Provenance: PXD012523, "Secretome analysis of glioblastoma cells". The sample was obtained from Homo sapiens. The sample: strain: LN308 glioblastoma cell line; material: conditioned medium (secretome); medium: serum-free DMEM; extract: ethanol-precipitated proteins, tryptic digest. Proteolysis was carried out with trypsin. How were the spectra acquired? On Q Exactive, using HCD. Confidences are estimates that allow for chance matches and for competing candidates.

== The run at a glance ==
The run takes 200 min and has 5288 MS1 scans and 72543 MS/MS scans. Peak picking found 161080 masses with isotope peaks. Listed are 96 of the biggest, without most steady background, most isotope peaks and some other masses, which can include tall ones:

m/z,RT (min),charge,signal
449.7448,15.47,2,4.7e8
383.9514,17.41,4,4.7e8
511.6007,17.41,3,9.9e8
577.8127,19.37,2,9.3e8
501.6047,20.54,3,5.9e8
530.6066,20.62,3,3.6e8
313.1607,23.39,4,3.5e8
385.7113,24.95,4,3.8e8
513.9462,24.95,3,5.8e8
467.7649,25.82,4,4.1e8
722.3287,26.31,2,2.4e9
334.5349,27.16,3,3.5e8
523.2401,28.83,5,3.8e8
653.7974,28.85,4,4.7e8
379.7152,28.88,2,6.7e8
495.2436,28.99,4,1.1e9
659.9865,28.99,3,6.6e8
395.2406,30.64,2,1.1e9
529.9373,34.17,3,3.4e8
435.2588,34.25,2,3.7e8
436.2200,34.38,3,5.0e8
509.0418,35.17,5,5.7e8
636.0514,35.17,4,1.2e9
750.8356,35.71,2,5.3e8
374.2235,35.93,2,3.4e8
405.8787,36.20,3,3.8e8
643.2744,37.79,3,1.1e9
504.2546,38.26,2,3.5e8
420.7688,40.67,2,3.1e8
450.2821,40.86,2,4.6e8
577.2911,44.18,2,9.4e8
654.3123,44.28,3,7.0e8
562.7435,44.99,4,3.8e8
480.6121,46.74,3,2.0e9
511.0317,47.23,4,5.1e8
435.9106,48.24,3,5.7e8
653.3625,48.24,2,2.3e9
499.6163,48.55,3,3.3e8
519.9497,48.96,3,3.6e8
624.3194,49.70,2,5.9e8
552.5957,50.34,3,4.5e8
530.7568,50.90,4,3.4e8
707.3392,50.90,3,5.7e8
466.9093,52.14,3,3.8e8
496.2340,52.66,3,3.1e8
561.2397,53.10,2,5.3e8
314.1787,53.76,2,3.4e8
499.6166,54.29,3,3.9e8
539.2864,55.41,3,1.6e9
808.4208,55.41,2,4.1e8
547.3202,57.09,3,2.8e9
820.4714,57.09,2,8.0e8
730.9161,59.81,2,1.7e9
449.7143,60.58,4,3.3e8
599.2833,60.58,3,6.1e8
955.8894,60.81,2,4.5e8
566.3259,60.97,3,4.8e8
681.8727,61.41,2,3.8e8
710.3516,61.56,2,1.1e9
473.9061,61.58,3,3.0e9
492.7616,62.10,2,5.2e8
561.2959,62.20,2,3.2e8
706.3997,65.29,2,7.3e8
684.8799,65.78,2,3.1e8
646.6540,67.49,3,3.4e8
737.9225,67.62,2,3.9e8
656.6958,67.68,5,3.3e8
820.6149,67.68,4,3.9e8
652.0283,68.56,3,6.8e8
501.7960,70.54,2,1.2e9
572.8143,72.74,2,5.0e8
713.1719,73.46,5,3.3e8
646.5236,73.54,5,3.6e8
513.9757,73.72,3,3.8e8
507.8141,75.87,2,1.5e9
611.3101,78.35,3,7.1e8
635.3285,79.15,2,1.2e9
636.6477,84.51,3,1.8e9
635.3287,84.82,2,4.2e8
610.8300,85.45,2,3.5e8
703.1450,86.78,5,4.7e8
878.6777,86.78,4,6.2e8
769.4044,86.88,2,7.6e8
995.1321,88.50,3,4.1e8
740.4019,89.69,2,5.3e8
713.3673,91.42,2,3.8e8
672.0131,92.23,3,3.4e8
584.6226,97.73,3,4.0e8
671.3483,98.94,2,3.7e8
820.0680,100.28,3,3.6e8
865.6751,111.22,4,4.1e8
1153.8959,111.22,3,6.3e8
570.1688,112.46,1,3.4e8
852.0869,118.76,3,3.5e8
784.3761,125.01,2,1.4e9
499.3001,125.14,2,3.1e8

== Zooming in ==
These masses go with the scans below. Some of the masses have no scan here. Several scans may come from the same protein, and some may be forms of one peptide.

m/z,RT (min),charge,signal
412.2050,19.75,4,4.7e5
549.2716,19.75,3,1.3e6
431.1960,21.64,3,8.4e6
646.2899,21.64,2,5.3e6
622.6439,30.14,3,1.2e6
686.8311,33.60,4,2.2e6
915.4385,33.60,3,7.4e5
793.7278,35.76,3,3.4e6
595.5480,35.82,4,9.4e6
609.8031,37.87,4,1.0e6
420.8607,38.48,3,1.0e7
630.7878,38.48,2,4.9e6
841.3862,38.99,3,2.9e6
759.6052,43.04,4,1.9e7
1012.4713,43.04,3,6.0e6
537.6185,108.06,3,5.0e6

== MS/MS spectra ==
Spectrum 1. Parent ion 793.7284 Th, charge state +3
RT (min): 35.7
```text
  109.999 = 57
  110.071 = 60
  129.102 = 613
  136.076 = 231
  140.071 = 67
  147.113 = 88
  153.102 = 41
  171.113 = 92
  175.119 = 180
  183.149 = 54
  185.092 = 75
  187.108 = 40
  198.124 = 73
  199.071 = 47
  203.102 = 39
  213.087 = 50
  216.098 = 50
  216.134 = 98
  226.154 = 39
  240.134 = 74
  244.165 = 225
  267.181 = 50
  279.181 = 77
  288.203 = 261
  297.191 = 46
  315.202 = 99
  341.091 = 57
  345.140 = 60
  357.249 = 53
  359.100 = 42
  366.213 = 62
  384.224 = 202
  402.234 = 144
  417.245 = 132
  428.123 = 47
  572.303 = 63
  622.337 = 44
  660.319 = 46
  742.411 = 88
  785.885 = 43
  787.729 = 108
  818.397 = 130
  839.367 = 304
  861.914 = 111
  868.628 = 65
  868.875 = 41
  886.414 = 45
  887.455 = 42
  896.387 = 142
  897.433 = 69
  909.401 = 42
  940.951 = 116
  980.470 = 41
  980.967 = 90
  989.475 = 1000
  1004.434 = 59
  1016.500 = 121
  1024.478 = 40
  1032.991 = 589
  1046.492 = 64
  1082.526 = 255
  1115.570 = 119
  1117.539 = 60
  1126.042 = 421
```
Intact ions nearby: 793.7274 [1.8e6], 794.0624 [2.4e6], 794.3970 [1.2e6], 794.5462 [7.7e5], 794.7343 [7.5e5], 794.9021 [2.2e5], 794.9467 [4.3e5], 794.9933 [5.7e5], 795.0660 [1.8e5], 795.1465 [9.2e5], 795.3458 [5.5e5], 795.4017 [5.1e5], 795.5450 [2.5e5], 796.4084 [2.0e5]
Interpretation: KSVSPSASPVVC[Carbamidomethyl]YQSNRDELR
Certainty: near certain
Peaks accounted for: 175.119 -> y1, 288.203 -> y2, 417.245 -> y3, 818.397 -> y13(2+), 861.914 -> y14(2+), 897.433 -> y15(2+), 940.951 -> y16(2+), 989.475 -> y17(2+), 1032.991 -> y18(2+), 1082.526 -> y19(2+), 1126.042 -> y20(2+), 216.134 -> b2, 315.202 -> b3, 402.234 -> b4, 1046.492 -> b19(2+), 980.470 -> y17-18(2+), 980.967 -> y17-17(2+), 1024.478 -> y18-17(2+), 198.124 -> b2-18, 297.191 -> b3-18, 384.224 -> b4-18, 787.729 -> p-18(3+), 185.092 -> internal SP, 187.108 -> internal SV, 216.098 -> internal QS, 136.076 -> immonium Y

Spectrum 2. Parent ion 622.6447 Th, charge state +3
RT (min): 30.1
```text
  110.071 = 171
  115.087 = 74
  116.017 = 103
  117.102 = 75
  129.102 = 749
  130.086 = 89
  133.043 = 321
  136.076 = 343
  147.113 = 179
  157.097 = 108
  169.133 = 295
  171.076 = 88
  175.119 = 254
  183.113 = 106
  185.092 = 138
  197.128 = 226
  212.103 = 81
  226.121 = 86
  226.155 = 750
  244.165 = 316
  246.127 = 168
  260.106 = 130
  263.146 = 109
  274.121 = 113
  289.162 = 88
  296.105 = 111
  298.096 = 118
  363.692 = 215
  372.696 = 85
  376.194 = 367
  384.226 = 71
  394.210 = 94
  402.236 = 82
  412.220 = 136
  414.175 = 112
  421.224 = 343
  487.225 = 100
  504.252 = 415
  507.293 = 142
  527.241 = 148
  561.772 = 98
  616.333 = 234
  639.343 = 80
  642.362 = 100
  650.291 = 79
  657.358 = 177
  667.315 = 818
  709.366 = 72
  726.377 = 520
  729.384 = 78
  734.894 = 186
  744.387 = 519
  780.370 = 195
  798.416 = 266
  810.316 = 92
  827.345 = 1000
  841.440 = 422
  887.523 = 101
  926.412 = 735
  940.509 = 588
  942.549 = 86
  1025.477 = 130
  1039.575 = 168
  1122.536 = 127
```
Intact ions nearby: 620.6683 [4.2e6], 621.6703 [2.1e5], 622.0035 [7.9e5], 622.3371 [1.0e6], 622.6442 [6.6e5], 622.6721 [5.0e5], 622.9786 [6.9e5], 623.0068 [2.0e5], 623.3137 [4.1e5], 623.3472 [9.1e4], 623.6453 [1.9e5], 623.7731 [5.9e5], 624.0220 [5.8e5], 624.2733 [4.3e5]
Against scan 1, this peptide measures about 513.25 Da lighter. The peaks in common include scan 1's b4 and y1. Shifted by that mass, divided by the ion's charge: scan 1's y13(2+) to 561.772 (y9(2+) here).
Interpretation: KSVSPSASPVVC[Carbamidomethyl]YQSNR
Certainty: near certain
Peaks accounted for: 175.119 -> y1, 289.162 -> y2, 376.194 -> y3, 504.252 -> y4, 667.315 -> y5, 827.345 -> y6, 414.175 -> y6(2+), 926.412 -> y7, 1025.477 -> y8, 1122.536 -> y9, 561.772 -> y9(2+), 402.236 -> b4, 657.358 -> b7, 744.387 -> b8, 372.696 -> b8(2+), 841.440 -> b9, 421.224 -> b9(2+), 940.509 -> b10, 1039.575 -> b11, 487.225 -> y4-17, 650.291 -> y5-17, 810.316 -> y6-17, 384.226 -> b4-18, 639.343 -> b7-18, 726.377 -> b8-18, 363.692 -> b8-18(2+), 412.220 -> b9-18(2+), 157.097 -> internal SP-28, 169.133 -> internal PV-28, 185.092 -> internal SP, 197.128 -> internal PV, 260.106 -> internal VC[Carbamidomethyl], 133.043 -> immonium C(cam), 136.076 -> immonium Y

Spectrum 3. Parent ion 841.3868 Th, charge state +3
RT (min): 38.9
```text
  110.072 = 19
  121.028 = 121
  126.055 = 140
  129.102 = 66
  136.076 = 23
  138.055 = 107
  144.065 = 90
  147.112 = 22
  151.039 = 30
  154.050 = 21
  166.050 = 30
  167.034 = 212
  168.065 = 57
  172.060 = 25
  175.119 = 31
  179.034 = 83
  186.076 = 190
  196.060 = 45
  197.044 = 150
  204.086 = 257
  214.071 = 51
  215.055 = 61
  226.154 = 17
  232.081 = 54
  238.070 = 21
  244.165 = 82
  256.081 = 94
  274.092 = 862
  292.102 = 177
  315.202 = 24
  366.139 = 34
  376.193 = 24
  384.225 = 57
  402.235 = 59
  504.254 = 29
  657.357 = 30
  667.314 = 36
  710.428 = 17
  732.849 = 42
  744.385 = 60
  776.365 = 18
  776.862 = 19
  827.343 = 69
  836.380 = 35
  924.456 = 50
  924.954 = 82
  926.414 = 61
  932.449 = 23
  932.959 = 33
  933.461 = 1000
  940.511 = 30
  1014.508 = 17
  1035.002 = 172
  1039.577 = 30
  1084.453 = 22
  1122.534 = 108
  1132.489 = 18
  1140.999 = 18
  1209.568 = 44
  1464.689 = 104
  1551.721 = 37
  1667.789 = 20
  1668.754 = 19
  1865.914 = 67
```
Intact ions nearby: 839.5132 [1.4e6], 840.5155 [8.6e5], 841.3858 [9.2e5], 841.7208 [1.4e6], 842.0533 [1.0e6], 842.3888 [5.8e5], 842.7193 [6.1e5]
Interpretation: KSVSPSASPVVC[Carbamidomethyl]YQSNR with O-linked sugar of composition HexNAc1Hex1NeuAc1 (+656.228 Da); the site is not settled
Certainty: very likely
Peaks accounted for: 175.119 -> y1, 376.193 -> y3, 504.254 -> y4, 667.314 -> y5, 827.343 -> y6, 926.414 -> y7, 1122.534 -> y9, 1209.568 -> y10, 1464.689 -> y13, 732.849 -> y13(2+), 1551.721 -> y14, 776.365 -> y14(2+), 315.202 -> b3, 402.235 -> b4, 657.357 -> b7, 744.385 -> b8, 940.511 -> b10, 1039.577 -> b11, 384.225 -> b4-18, 138.055 -> HexNAc fragment oxonium, 144.065 -> HexNAc fragment oxonium, 168.065 -> HexNAc-2H2O oxonium, 186.076 -> HexNAc-H2O oxonium, 204.086 -> HexNAc oxonium, 274.092 -> NeuAc-H2O oxonium, 292.102 -> NeuAc oxonium, 366.139 -> HexHexNAc oxonium, 933.461 -> Y0(2+), 1035.002 -> Y1(2+), 1865.914 -> Y0, 136.076 -> immonium Y, 776.862 -> y14(2+) isotope

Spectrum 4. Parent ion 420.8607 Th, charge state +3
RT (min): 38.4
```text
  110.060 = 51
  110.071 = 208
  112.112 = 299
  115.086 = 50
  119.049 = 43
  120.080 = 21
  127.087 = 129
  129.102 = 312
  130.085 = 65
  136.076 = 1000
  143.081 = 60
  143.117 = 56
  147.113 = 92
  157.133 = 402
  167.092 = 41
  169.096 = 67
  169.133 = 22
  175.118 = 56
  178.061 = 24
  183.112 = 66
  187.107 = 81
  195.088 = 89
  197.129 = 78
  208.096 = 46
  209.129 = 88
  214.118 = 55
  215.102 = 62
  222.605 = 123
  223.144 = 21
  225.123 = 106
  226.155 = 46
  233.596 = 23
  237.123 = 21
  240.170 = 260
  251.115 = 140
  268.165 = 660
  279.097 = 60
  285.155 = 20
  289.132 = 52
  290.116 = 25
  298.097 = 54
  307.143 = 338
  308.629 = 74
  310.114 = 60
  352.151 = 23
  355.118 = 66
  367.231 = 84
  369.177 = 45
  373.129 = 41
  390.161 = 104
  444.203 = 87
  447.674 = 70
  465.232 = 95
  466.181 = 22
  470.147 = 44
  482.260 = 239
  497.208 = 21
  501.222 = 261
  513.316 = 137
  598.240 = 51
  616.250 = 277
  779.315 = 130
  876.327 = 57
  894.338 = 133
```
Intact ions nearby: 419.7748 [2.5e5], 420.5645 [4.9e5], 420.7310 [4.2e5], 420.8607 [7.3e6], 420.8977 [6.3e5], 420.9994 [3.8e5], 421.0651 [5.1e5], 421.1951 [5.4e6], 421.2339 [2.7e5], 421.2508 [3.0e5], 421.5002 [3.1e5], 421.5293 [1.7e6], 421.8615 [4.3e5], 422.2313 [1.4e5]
Interpretation: [Delta:H(2)C(2)]-IQVDYDGHC[Carbamidomethyl]K
Certainty: very likely
Peaks accounted for: 147.113 -> y1, 307.143 -> y2, 444.203 -> y3, 222.605 -> y3(2+), 501.222 -> y4, 251.115 -> y4(2+), 616.250 -> y5, 308.629 -> y5(2+), 779.315 -> y6, 390.161 -> y6(2+), 894.338 -> y7, 447.674 -> y7(2+), 497.208 -> y8(2+), 268.165 -> b2, 367.231 -> b3, 482.260 -> b4, 129.102 -> y1-18, 130.085 -> y1-17, 289.132 -> y2-18, 290.116 -> y2-17, 598.240 -> y5-18, 876.327 -> y7-18, 465.232 -> b4-17, 112.112 -> a1, 240.170 -> a2, 167.092 -> internal GH-28, 187.107 -> internal VD-28, 195.088 -> internal GH, 215.102 -> internal VD, 279.097 -> internal DY, 298.097 -> internal HC[Carbamidomethyl], 310.114 -> internal DGH, 355.118 -> internal GHC[Carbamidomethyl], 470.147 -> internal DGHC[Carbamidomethyl], 110.071 -> immonium H, 136.076 -> immonium Y

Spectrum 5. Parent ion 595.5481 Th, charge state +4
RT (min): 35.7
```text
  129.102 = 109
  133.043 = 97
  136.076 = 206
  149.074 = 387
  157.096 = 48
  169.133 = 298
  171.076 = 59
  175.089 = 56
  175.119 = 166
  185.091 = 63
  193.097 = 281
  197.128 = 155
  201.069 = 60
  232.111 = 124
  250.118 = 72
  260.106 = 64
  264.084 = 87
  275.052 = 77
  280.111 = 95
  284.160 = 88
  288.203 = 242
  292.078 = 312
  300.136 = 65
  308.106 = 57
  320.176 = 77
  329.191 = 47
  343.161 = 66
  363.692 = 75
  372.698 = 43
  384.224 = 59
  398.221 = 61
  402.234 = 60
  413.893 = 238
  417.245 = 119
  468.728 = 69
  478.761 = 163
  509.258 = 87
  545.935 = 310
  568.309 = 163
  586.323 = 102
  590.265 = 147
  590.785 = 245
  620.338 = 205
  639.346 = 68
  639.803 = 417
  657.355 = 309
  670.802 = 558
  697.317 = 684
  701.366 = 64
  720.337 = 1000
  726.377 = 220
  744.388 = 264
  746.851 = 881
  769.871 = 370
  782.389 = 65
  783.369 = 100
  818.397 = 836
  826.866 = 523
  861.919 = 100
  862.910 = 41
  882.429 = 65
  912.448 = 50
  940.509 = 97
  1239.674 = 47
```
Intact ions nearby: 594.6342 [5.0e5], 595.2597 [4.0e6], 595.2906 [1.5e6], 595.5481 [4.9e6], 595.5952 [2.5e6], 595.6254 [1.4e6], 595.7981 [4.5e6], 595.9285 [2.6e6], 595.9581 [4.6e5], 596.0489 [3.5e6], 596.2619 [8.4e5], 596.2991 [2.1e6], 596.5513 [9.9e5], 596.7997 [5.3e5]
Same neutral mass as scan 1, in a different charge state and at about the same time. Shared peaks include that scan's b4, y1, y2, y3, y13(2+) and y14(2+).
Interpretation: KSVSPSASPVVC[Carbamidomethyl]YQSNRDELR
Certainty: near certain
Peaks accounted for: 175.119 -> y1, 288.203 -> y2, 417.245 -> y3, 509.258 -> y8(2+), 590.785 -> y9(2+), 670.802 -> y10(2+), 720.337 -> y11(2+), 769.871 -> y12(2+), 818.397 -> y13(2+), 545.935 -> y13(3+), 861.919 -> y14(2+), 402.234 -> b4, 586.323 -> b6, 657.355 -> b7, 744.388 -> b8, 372.698 -> b8(2+), 940.509 -> b10, 384.224 -> b4-18, 568.309 -> b6-18, 639.346 -> b7-18, 320.176 -> b7-18(2+), 726.377 -> b8-18, 363.692 -> b8-18(2+), 157.096 -> internal SP-28, 169.133 -> internal PV-28, 185.091 -> internal SP, 197.128 -> internal PV, 232.111 -> internal VC[Carbamidomethyl]-28, 260.106 -> internal VC[Carbamidomethyl], 284.160 -> internal VSP, 343.161 -> internal SPSA, 133.043 -> immonium C(cam), 136.076 -> immonium Y

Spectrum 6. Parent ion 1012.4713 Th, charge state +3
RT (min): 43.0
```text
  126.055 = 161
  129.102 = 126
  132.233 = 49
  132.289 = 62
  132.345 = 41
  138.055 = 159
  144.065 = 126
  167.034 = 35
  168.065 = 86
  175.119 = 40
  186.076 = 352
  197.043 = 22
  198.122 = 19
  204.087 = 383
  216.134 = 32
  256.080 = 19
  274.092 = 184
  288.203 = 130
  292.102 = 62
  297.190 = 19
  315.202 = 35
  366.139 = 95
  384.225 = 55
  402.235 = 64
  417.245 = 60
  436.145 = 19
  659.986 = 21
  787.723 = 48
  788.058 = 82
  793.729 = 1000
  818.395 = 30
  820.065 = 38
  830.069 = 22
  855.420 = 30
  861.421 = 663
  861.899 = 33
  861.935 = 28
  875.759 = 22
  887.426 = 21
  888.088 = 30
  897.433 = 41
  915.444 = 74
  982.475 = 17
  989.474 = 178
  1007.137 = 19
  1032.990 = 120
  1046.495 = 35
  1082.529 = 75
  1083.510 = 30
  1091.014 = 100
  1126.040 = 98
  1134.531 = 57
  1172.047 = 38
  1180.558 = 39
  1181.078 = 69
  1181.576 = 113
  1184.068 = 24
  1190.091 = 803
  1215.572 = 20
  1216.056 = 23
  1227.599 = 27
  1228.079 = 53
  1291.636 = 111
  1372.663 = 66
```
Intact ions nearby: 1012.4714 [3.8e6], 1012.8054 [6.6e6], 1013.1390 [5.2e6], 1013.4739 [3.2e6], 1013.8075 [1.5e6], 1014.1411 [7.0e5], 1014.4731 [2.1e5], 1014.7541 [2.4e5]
Interpretation: KSVSPSASPVVC[Carbamidomethyl]YQSNRDELR plus O-linked sugar of composition HexNAc1Hex1NeuAc1 (+656.228 Da), site not determined
Certainty: very likely
Peaks accounted for: 175.119 -> y1, 288.203 -> y2, 417.245 -> y3, 1180.558 -> y9, 818.395 -> y13(2+), 897.433 -> y15(2+), 989.474 -> y17(2+), 1032.990 -> y18(2+), 1082.529 -> y19(2+), 1126.040 -> y20(2+), 216.134 -> b2, 315.202 -> b3, 402.235 -> b4, 1046.495 -> b19(2+), 198.122 -> b2-18, 297.190 -> b3-18, 384.225 -> b4-18, 915.444 -> b17-18(2+), 138.055 -> HexNAc fragment oxonium, 144.065 -> HexNAc fragment oxonium, 168.065 -> HexNAc-2H2O oxonium, 186.076 -> HexNAc-H2O oxonium, 204.087 -> HexNAc oxonium, 274.092 -> NeuAc-H2O oxonium, 292.102 -> NeuAc oxonium, 366.139 -> HexHexNAc oxonium, 793.729 -> Y0(3+), 861.421 -> Y1(3+), 1190.091 -> Y0(2+), 1291.636 -> Y1(2+)

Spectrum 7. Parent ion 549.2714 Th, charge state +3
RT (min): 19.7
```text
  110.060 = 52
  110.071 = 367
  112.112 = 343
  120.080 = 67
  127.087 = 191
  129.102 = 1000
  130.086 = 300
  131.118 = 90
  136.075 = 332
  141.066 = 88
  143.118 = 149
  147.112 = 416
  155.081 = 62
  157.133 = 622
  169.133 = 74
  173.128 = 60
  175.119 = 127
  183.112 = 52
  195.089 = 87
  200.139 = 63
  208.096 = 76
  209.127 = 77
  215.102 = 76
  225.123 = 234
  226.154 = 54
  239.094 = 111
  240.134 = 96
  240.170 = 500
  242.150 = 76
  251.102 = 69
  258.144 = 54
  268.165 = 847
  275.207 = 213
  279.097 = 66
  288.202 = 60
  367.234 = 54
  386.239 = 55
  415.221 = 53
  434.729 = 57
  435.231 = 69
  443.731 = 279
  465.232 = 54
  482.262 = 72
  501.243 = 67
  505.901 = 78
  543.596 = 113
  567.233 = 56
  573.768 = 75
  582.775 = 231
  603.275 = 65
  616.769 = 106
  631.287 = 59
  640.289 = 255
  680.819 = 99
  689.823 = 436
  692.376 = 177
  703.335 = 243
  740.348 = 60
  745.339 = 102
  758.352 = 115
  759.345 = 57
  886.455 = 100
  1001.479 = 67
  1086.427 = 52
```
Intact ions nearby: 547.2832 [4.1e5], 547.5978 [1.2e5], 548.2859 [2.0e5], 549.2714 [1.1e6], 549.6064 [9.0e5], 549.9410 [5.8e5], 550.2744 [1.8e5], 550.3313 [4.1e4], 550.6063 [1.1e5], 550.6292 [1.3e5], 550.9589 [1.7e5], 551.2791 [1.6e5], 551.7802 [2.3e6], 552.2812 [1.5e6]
Against scan 4, the neutral mass is about 385.23 Da heavier. Recurring here: that scan's b2, b3, b4 and y1. Moved by the same mass, divided by the ion's charge: that scan's y2 to 692.376 (y5 here), y3(2+) to 415.221 (y6(2+) here), y4 to 886.455 (y7 here), y4(2+) to 443.731 (y7(2+) here), y5 to 1001.479 (y8 here).
Interpretation: [Delta:H(2)C(2)]-IQVDYDGHC[Carbamidomethyl]KEKK
Certainty: very likely
Peaks accounted for: 147.112 -> y1, 275.207 -> y2, 692.376 -> y5, 415.221 -> y6(2+), 886.455 -> y7, 443.731 -> y7(2+), 1001.479 -> y8, 501.243 -> y8(2+), 582.775 -> y9(2+), 640.289 -> y10(2+), 689.823 -> y11(2+), 268.165 -> b2, 367.234 -> b3, 482.262 -> b4, 129.102 -> y1-18, 130.086 -> y1-17, 386.239 -> y3-18, 434.729 -> y7-18(2+), 573.768 -> y9-18(2+), 631.287 -> y10-18(2+), 680.819 -> y11-18(2+), 745.339 -> y12-17(2+), 465.232 -> b4-17, 112.112 -> a1, 240.170 -> a2, 543.596 -> p-17(3+), 195.089 -> internal GH, 215.102 -> internal VD, 240.134 -> internal KE-18, 251.102 -> internal DY-28, 258.144 -> internal KE, 279.097 -> internal DY, 110.071 -> immonium H, 136.075 -> immonium Y

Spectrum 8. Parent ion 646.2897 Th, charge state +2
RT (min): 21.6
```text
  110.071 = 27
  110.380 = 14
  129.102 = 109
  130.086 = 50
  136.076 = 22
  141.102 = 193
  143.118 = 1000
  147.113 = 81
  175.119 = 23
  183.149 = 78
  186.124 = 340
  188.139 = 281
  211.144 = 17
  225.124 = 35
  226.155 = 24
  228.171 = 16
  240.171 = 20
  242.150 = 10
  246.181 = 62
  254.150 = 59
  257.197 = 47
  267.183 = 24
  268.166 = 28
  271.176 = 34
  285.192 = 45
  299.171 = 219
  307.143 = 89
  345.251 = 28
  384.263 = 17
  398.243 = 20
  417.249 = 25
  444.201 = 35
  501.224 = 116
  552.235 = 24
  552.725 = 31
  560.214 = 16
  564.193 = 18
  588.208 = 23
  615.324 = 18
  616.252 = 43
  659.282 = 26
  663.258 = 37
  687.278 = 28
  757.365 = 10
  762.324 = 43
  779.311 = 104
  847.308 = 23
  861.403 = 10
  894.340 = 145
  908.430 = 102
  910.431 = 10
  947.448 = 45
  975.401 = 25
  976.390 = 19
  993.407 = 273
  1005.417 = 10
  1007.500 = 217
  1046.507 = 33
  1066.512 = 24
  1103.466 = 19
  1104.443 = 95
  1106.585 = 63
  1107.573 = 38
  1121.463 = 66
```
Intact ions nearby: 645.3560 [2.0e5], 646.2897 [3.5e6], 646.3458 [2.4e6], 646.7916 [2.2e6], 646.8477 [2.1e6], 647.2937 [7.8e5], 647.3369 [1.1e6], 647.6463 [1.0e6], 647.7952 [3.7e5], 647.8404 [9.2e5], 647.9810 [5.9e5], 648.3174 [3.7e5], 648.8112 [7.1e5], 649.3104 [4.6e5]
Relative to scan 4, the neutral mass is about 31.00 Da heavier. Recurring here: scan 4's y1, y2, y3, y4, y5, y6 and y7. Moved by the same mass: scan 4's b2 to 299.171, b3 to 398.243.
Interpretation: [Carbamidomethyl]-IQVDYDGHC[Carbamidomethyl]K
Certainty: very likely
Peaks accounted for: 147.113 -> y1, 307.143 -> y2, 444.201 -> y3, 501.224 -> y4, 616.252 -> y5, 779.311 -> y6, 894.340 -> y7, 993.407 -> y8, 1121.463 -> y9, 299.171 -> b2, 398.243 -> b3, 129.102 -> y1-18, 130.086 -> y1-17, 975.401 -> y8-18, 976.390 -> y8-17, 1103.466 -> y9-18, 1104.443 -> y9-17, 552.235 -> y9-18(2+), 552.725 -> y9-17(2+), 143.118 -> a1, 271.176 -> a2, 110.071 -> immonium H, 136.076 -> immonium Y

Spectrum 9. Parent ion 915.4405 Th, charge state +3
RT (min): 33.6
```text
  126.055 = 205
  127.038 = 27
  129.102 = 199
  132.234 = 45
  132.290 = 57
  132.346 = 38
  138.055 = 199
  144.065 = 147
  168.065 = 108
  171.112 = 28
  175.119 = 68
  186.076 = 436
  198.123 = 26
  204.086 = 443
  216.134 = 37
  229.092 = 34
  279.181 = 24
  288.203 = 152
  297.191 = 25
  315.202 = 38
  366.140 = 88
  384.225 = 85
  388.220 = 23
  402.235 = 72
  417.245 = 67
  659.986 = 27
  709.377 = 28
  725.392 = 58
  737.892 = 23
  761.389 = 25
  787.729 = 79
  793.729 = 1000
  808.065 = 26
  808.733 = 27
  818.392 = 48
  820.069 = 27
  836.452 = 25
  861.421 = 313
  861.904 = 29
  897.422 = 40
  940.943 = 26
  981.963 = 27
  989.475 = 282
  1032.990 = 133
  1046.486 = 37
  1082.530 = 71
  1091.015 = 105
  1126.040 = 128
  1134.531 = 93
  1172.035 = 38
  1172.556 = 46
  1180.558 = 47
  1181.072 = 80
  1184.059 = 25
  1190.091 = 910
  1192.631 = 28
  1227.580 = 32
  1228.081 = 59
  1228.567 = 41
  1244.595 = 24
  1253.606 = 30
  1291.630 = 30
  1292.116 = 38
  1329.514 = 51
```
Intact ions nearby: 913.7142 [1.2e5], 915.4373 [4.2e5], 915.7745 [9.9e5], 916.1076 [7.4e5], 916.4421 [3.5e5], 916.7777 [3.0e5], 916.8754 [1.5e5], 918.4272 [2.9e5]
Interpretation: KSVSPSASPVVC[Carbamidomethyl]YQSNRDELR with O-linked sugar of composition HexNAc1Hex1 (+365.132 Da) (unlocalised)
Certainty: very likely
Peaks accounted for: 175.119 -> y1, 288.203 -> y2, 417.245 -> y3, 1180.558 -> y9, 818.392 -> y13(2+), 861.904 -> y14(2+), 897.422 -> y15(2+), 940.943 -> y16(2+), 989.475 -> y17(2+), 1032.990 -> y18(2+), 1082.530 -> y19(2+), 1126.040 -> y20(2+), 216.134 -> b2, 315.202 -> b3, 402.235 -> b4, 981.963 -> b18(2+), 1046.486 -> b19(2+), 198.123 -> b2-18, 297.191 -> b3-18, 384.225 -> b4-18, 138.055 -> HexNAc fragment oxonium, 144.065 -> HexNAc fragment oxonium, 168.065 -> HexNAc-2H2O oxonium, 186.076 -> HexNAc-H2O oxonium, 204.086 -> HexNAc oxonium, 366.140 -> HexHexNAc oxonium, 793.729 -> Y0(3+), 861.421 -> Y1(3+), 1190.091 -> Y0(2+), 1291.630 -> Y1(2+)

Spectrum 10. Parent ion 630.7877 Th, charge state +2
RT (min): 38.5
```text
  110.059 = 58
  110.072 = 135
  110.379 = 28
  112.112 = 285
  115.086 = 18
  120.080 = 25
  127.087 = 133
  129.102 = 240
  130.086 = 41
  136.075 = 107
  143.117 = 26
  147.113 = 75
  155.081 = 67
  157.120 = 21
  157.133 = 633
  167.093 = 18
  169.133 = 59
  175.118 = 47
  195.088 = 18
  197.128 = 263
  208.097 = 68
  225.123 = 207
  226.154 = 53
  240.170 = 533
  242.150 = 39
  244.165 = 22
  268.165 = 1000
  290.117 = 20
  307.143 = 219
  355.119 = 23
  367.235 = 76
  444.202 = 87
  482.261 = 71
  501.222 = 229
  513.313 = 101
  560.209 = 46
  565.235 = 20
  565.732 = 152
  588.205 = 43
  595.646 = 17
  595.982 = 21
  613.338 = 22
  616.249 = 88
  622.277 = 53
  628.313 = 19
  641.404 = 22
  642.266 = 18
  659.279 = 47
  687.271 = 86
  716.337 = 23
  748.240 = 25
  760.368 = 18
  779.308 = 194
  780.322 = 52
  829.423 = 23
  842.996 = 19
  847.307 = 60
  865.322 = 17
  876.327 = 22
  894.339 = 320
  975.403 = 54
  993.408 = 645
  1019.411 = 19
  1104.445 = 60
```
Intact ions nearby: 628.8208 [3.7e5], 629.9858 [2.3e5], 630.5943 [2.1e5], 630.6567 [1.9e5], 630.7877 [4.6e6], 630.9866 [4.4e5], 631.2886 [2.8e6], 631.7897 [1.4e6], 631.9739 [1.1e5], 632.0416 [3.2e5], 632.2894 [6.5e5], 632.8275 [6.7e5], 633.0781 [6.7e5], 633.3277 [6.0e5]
Same neutral mass as scan 4, in a different charge state and at about the same time. Shared peaks include scan 4's b4, y1, y2, y3, y4, y5, y6 and y7.
Interpretation: [Delta:H(2)C(2)]-IQVDYDGHC[Carbamidomethyl]K
Certainty: very likely
Peaks accounted for: 147.113 -> y1, 307.143 -> y2, 444.202 -> y3, 501.222 -> y4, 616.249 -> y5, 779.308 -> y6, 894.339 -> y7, 993.408 -> y8, 268.165 -> b2, 367.235 -> b3, 482.261 -> b4, 129.102 -> y1-18, 130.086 -> y1-17, 290.117 -> y2-17, 876.327 -> y7-18, 975.403 -> y8-18, 1104.445 -> y9-17, 112.112 -> a1, 240.170 -> a2, 622.277 -> p-17(2+), 167.093 -> internal GH-28, 195.088 -> internal GH, 355.119 -> internal GHC[Carbamidomethyl], 110.072 -> immonium H, 136.075 -> immonium Y

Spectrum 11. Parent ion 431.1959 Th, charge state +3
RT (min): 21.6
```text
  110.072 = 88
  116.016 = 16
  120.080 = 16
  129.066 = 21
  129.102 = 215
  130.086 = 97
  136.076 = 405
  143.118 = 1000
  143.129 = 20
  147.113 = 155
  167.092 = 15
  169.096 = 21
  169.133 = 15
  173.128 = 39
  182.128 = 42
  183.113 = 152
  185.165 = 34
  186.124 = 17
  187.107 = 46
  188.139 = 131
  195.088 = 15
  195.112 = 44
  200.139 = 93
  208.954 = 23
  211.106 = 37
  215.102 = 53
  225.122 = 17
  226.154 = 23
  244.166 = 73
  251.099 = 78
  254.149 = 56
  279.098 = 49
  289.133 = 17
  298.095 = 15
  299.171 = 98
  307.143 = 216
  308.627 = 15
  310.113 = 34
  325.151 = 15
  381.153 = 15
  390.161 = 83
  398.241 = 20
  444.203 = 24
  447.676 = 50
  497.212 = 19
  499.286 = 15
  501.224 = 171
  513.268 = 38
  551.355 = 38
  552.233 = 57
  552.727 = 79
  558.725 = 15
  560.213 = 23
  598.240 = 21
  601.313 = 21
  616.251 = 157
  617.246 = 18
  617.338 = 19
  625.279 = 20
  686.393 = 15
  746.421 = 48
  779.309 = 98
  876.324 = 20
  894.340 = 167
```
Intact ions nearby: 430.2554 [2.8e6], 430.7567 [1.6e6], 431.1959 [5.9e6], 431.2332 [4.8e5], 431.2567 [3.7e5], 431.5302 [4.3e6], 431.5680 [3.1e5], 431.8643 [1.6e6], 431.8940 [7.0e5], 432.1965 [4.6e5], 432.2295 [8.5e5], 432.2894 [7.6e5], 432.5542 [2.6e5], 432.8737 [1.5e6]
The same neutral mass as scan 8, in a different charge state and at about the same time. Shared peaks include scan 8's b3, y1, y2, y3, y4, y5, y6 and y7.
Interpretation: [Carbamidomethyl]-IQVDYDGHC[Carbamidomethyl]K
Certainty: likely
Peaks accounted for: 147.113 -> y1, 307.143 -> y2, 444.203 -> y3, 501.224 -> y4, 616.251 -> y5, 308.627 -> y5(2+), 779.309 -> y6, 390.161 -> y6(2+), 894.340 -> y7, 447.676 -> y7(2+), 497.212 -> y8(2+), 299.171 -> b2, 398.241 -> b3, 513.268 -> b4, 129.102 -> y1-18, 130.086 -> y1-17, 289.133 -> y2-18, 598.240 -> y5-18, 381.153 -> y6-18(2+), 876.324 -> y7-18, 552.233 -> y9-18(2+), 552.727 -> y9-17(2+), 143.118 -> a1, 167.092 -> internal GH-28, 187.107 -> internal VD-28, 195.088 -> internal GH, 215.102 -> internal VD, 279.098 -> internal DY, 298.095 -> internal HC[Carbamidomethyl], 310.113 -> internal DGH, 110.072 -> immonium H, 136.076 -> immonium Y

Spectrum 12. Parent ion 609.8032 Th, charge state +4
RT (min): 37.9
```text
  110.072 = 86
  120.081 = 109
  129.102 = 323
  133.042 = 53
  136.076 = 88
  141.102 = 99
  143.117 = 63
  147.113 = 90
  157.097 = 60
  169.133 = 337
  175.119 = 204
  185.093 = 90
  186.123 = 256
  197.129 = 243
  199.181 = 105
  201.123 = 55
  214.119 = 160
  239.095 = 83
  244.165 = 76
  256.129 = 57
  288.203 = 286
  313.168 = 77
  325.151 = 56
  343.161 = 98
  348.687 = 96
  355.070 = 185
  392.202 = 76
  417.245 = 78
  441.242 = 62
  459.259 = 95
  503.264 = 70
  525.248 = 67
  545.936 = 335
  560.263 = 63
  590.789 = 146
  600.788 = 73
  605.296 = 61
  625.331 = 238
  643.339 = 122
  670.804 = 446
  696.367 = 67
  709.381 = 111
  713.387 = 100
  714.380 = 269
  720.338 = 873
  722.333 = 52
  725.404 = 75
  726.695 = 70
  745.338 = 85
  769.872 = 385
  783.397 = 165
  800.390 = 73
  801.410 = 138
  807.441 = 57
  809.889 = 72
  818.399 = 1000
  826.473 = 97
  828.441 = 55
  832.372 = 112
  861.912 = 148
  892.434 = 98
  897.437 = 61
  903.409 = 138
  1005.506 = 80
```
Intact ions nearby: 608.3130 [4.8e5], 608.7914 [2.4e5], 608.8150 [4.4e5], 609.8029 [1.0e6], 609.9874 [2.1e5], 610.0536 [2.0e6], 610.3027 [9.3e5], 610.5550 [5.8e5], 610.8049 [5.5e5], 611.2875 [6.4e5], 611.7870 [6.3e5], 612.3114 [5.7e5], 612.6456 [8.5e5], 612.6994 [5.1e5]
Compared with scan 1, this peptide measures about 57.02 Da heavier. Shared peaks include scan 1's y1, y2, y3, y13(2+), y14(2+) and y15(2+). Shifted by that mass: scan 1's b4 to 459.259.
Interpretation: [Carbamidomethyl]-KSVSPSASPVVC[Carbamidomethyl]YQSNRDELR
Certainty: likely
Not ruled out: K[Carbamidomethyl]SVSPSASPVVC[Carbamidomethyl]YQSNRDELR [long shot]
These differ only in where the modification sits.
Fragments explained for the leading candidate: 175.119 -> y1, 288.203 -> y2, 417.245 -> y3, 590.789 -> y9(2+), 670.804 -> y10(2+), 720.338 -> y11(2+), 769.872 -> y12(2+), 818.399 -> y13(2+), 545.936 -> y13(3+), 861.912 -> y14(2+), 897.437 -> y15(2+), 186.123 -> b1, 459.259 -> b4, 643.339 -> b6, 714.380 -> b7, 801.410 -> b8, 809.889 -> y13-17(2+), 256.129 -> b2-17, 441.242 -> b4-18, 625.331 -> b6-18, 313.168 -> b6-18(2+), 696.367 -> b7-18, 348.687 -> b7-18(2+), 783.397 -> b8-18, 392.202 -> b8-18(2+), 605.296 -> p-18(4+), 157.097 -> internal SP-28, 169.133 -> internal PV-28, 185.093 -> internal SP, 197.129 -> internal PV, 343.161 -> internal SPSA, 133.042 -> immonium C(cam), 136.076 -> immonium Y

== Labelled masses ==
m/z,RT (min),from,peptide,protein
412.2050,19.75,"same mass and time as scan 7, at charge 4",[Delta:H(2)C(2)]-IQVDYDGHC[Carbamidomethyl]KEKK,FSTL1
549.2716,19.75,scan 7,[Delta:H(2)C(2)]-IQVDYDGHC[Carbamidomethyl]KEKK,FSTL1
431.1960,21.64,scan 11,[Carbamidomethyl]-IQVDYDGHC[Carbamidomethyl]K (uncertain),"FSTL1, if the peptide is right"
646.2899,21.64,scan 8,[Carbamidomethyl]-IQVDYDGHC[Carbamidomethyl]K,FSTL1
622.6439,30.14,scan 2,KSVSPSASPVVC[Carbamidomethyl]YQSNR,FSTL1
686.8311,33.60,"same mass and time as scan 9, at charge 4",KSVSPSASPVVC[Carbamidomethyl]YQSNRDELR with O-linked sugar of composition HexNAc1Hex1 (+365.132 Da); the site is not settled,FSTL1
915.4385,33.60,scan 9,KSVSPSASPVVC[Carbamidomethyl]YQSNRDELR with O-linked sugar of composition HexNAc1Hex1 (+365.132 Da) (unlocalised),FSTL1
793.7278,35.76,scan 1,KSVSPSASPVVC[Carbamidomethyl]YQSNRDELR,FSTL1
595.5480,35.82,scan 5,KSVSPSASPVVC[Carbamidomethyl]YQSNRDELR,FSTL1
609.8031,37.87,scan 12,[Carbamidomethyl]-KSVSPSASPVVC[Carbamidomethyl]YQSNRDELR (site uncertain),FSTL1
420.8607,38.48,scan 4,[Delta:H(2)C(2)]-IQVDYDGHC[Carbamidomethyl]K,FSTL1
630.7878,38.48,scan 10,[Delta:H(2)C(2)]-IQVDYDGHC[Carbamidomethyl]K,FSTL1
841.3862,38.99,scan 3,"KSVSPSASPVVC[Carbamidomethyl]YQSNR, carrying O-linked sugar of composition HexNAc1Hex1NeuAc1 (+656.228 Da) at an undetermined site",FSTL1
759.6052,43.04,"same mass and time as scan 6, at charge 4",KSVSPSASPVVC[Carbamidomethyl]YQSNRDELR + O-linked sugar of composition HexNAc1Hex1NeuAc1 (+656.228 Da) (site open),FSTL1
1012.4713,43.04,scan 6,KSVSPSASPVVC[Carbamidomethyl]YQSNRDELR + O-linked sugar of composition HexNAc1Hex1NeuAc1 (+656.228 Da) (site open),FSTL1
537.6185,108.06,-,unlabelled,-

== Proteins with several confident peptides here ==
- Scans 1, 2, 3, 4, 5, 6, 7, 8, 9, 10 and 12: 4 peptides of Follistatin-related protein 1 (FSTL1, Q12841). These scans cover residues 90-122 of its 308 residues. Scan 11 may belong here too.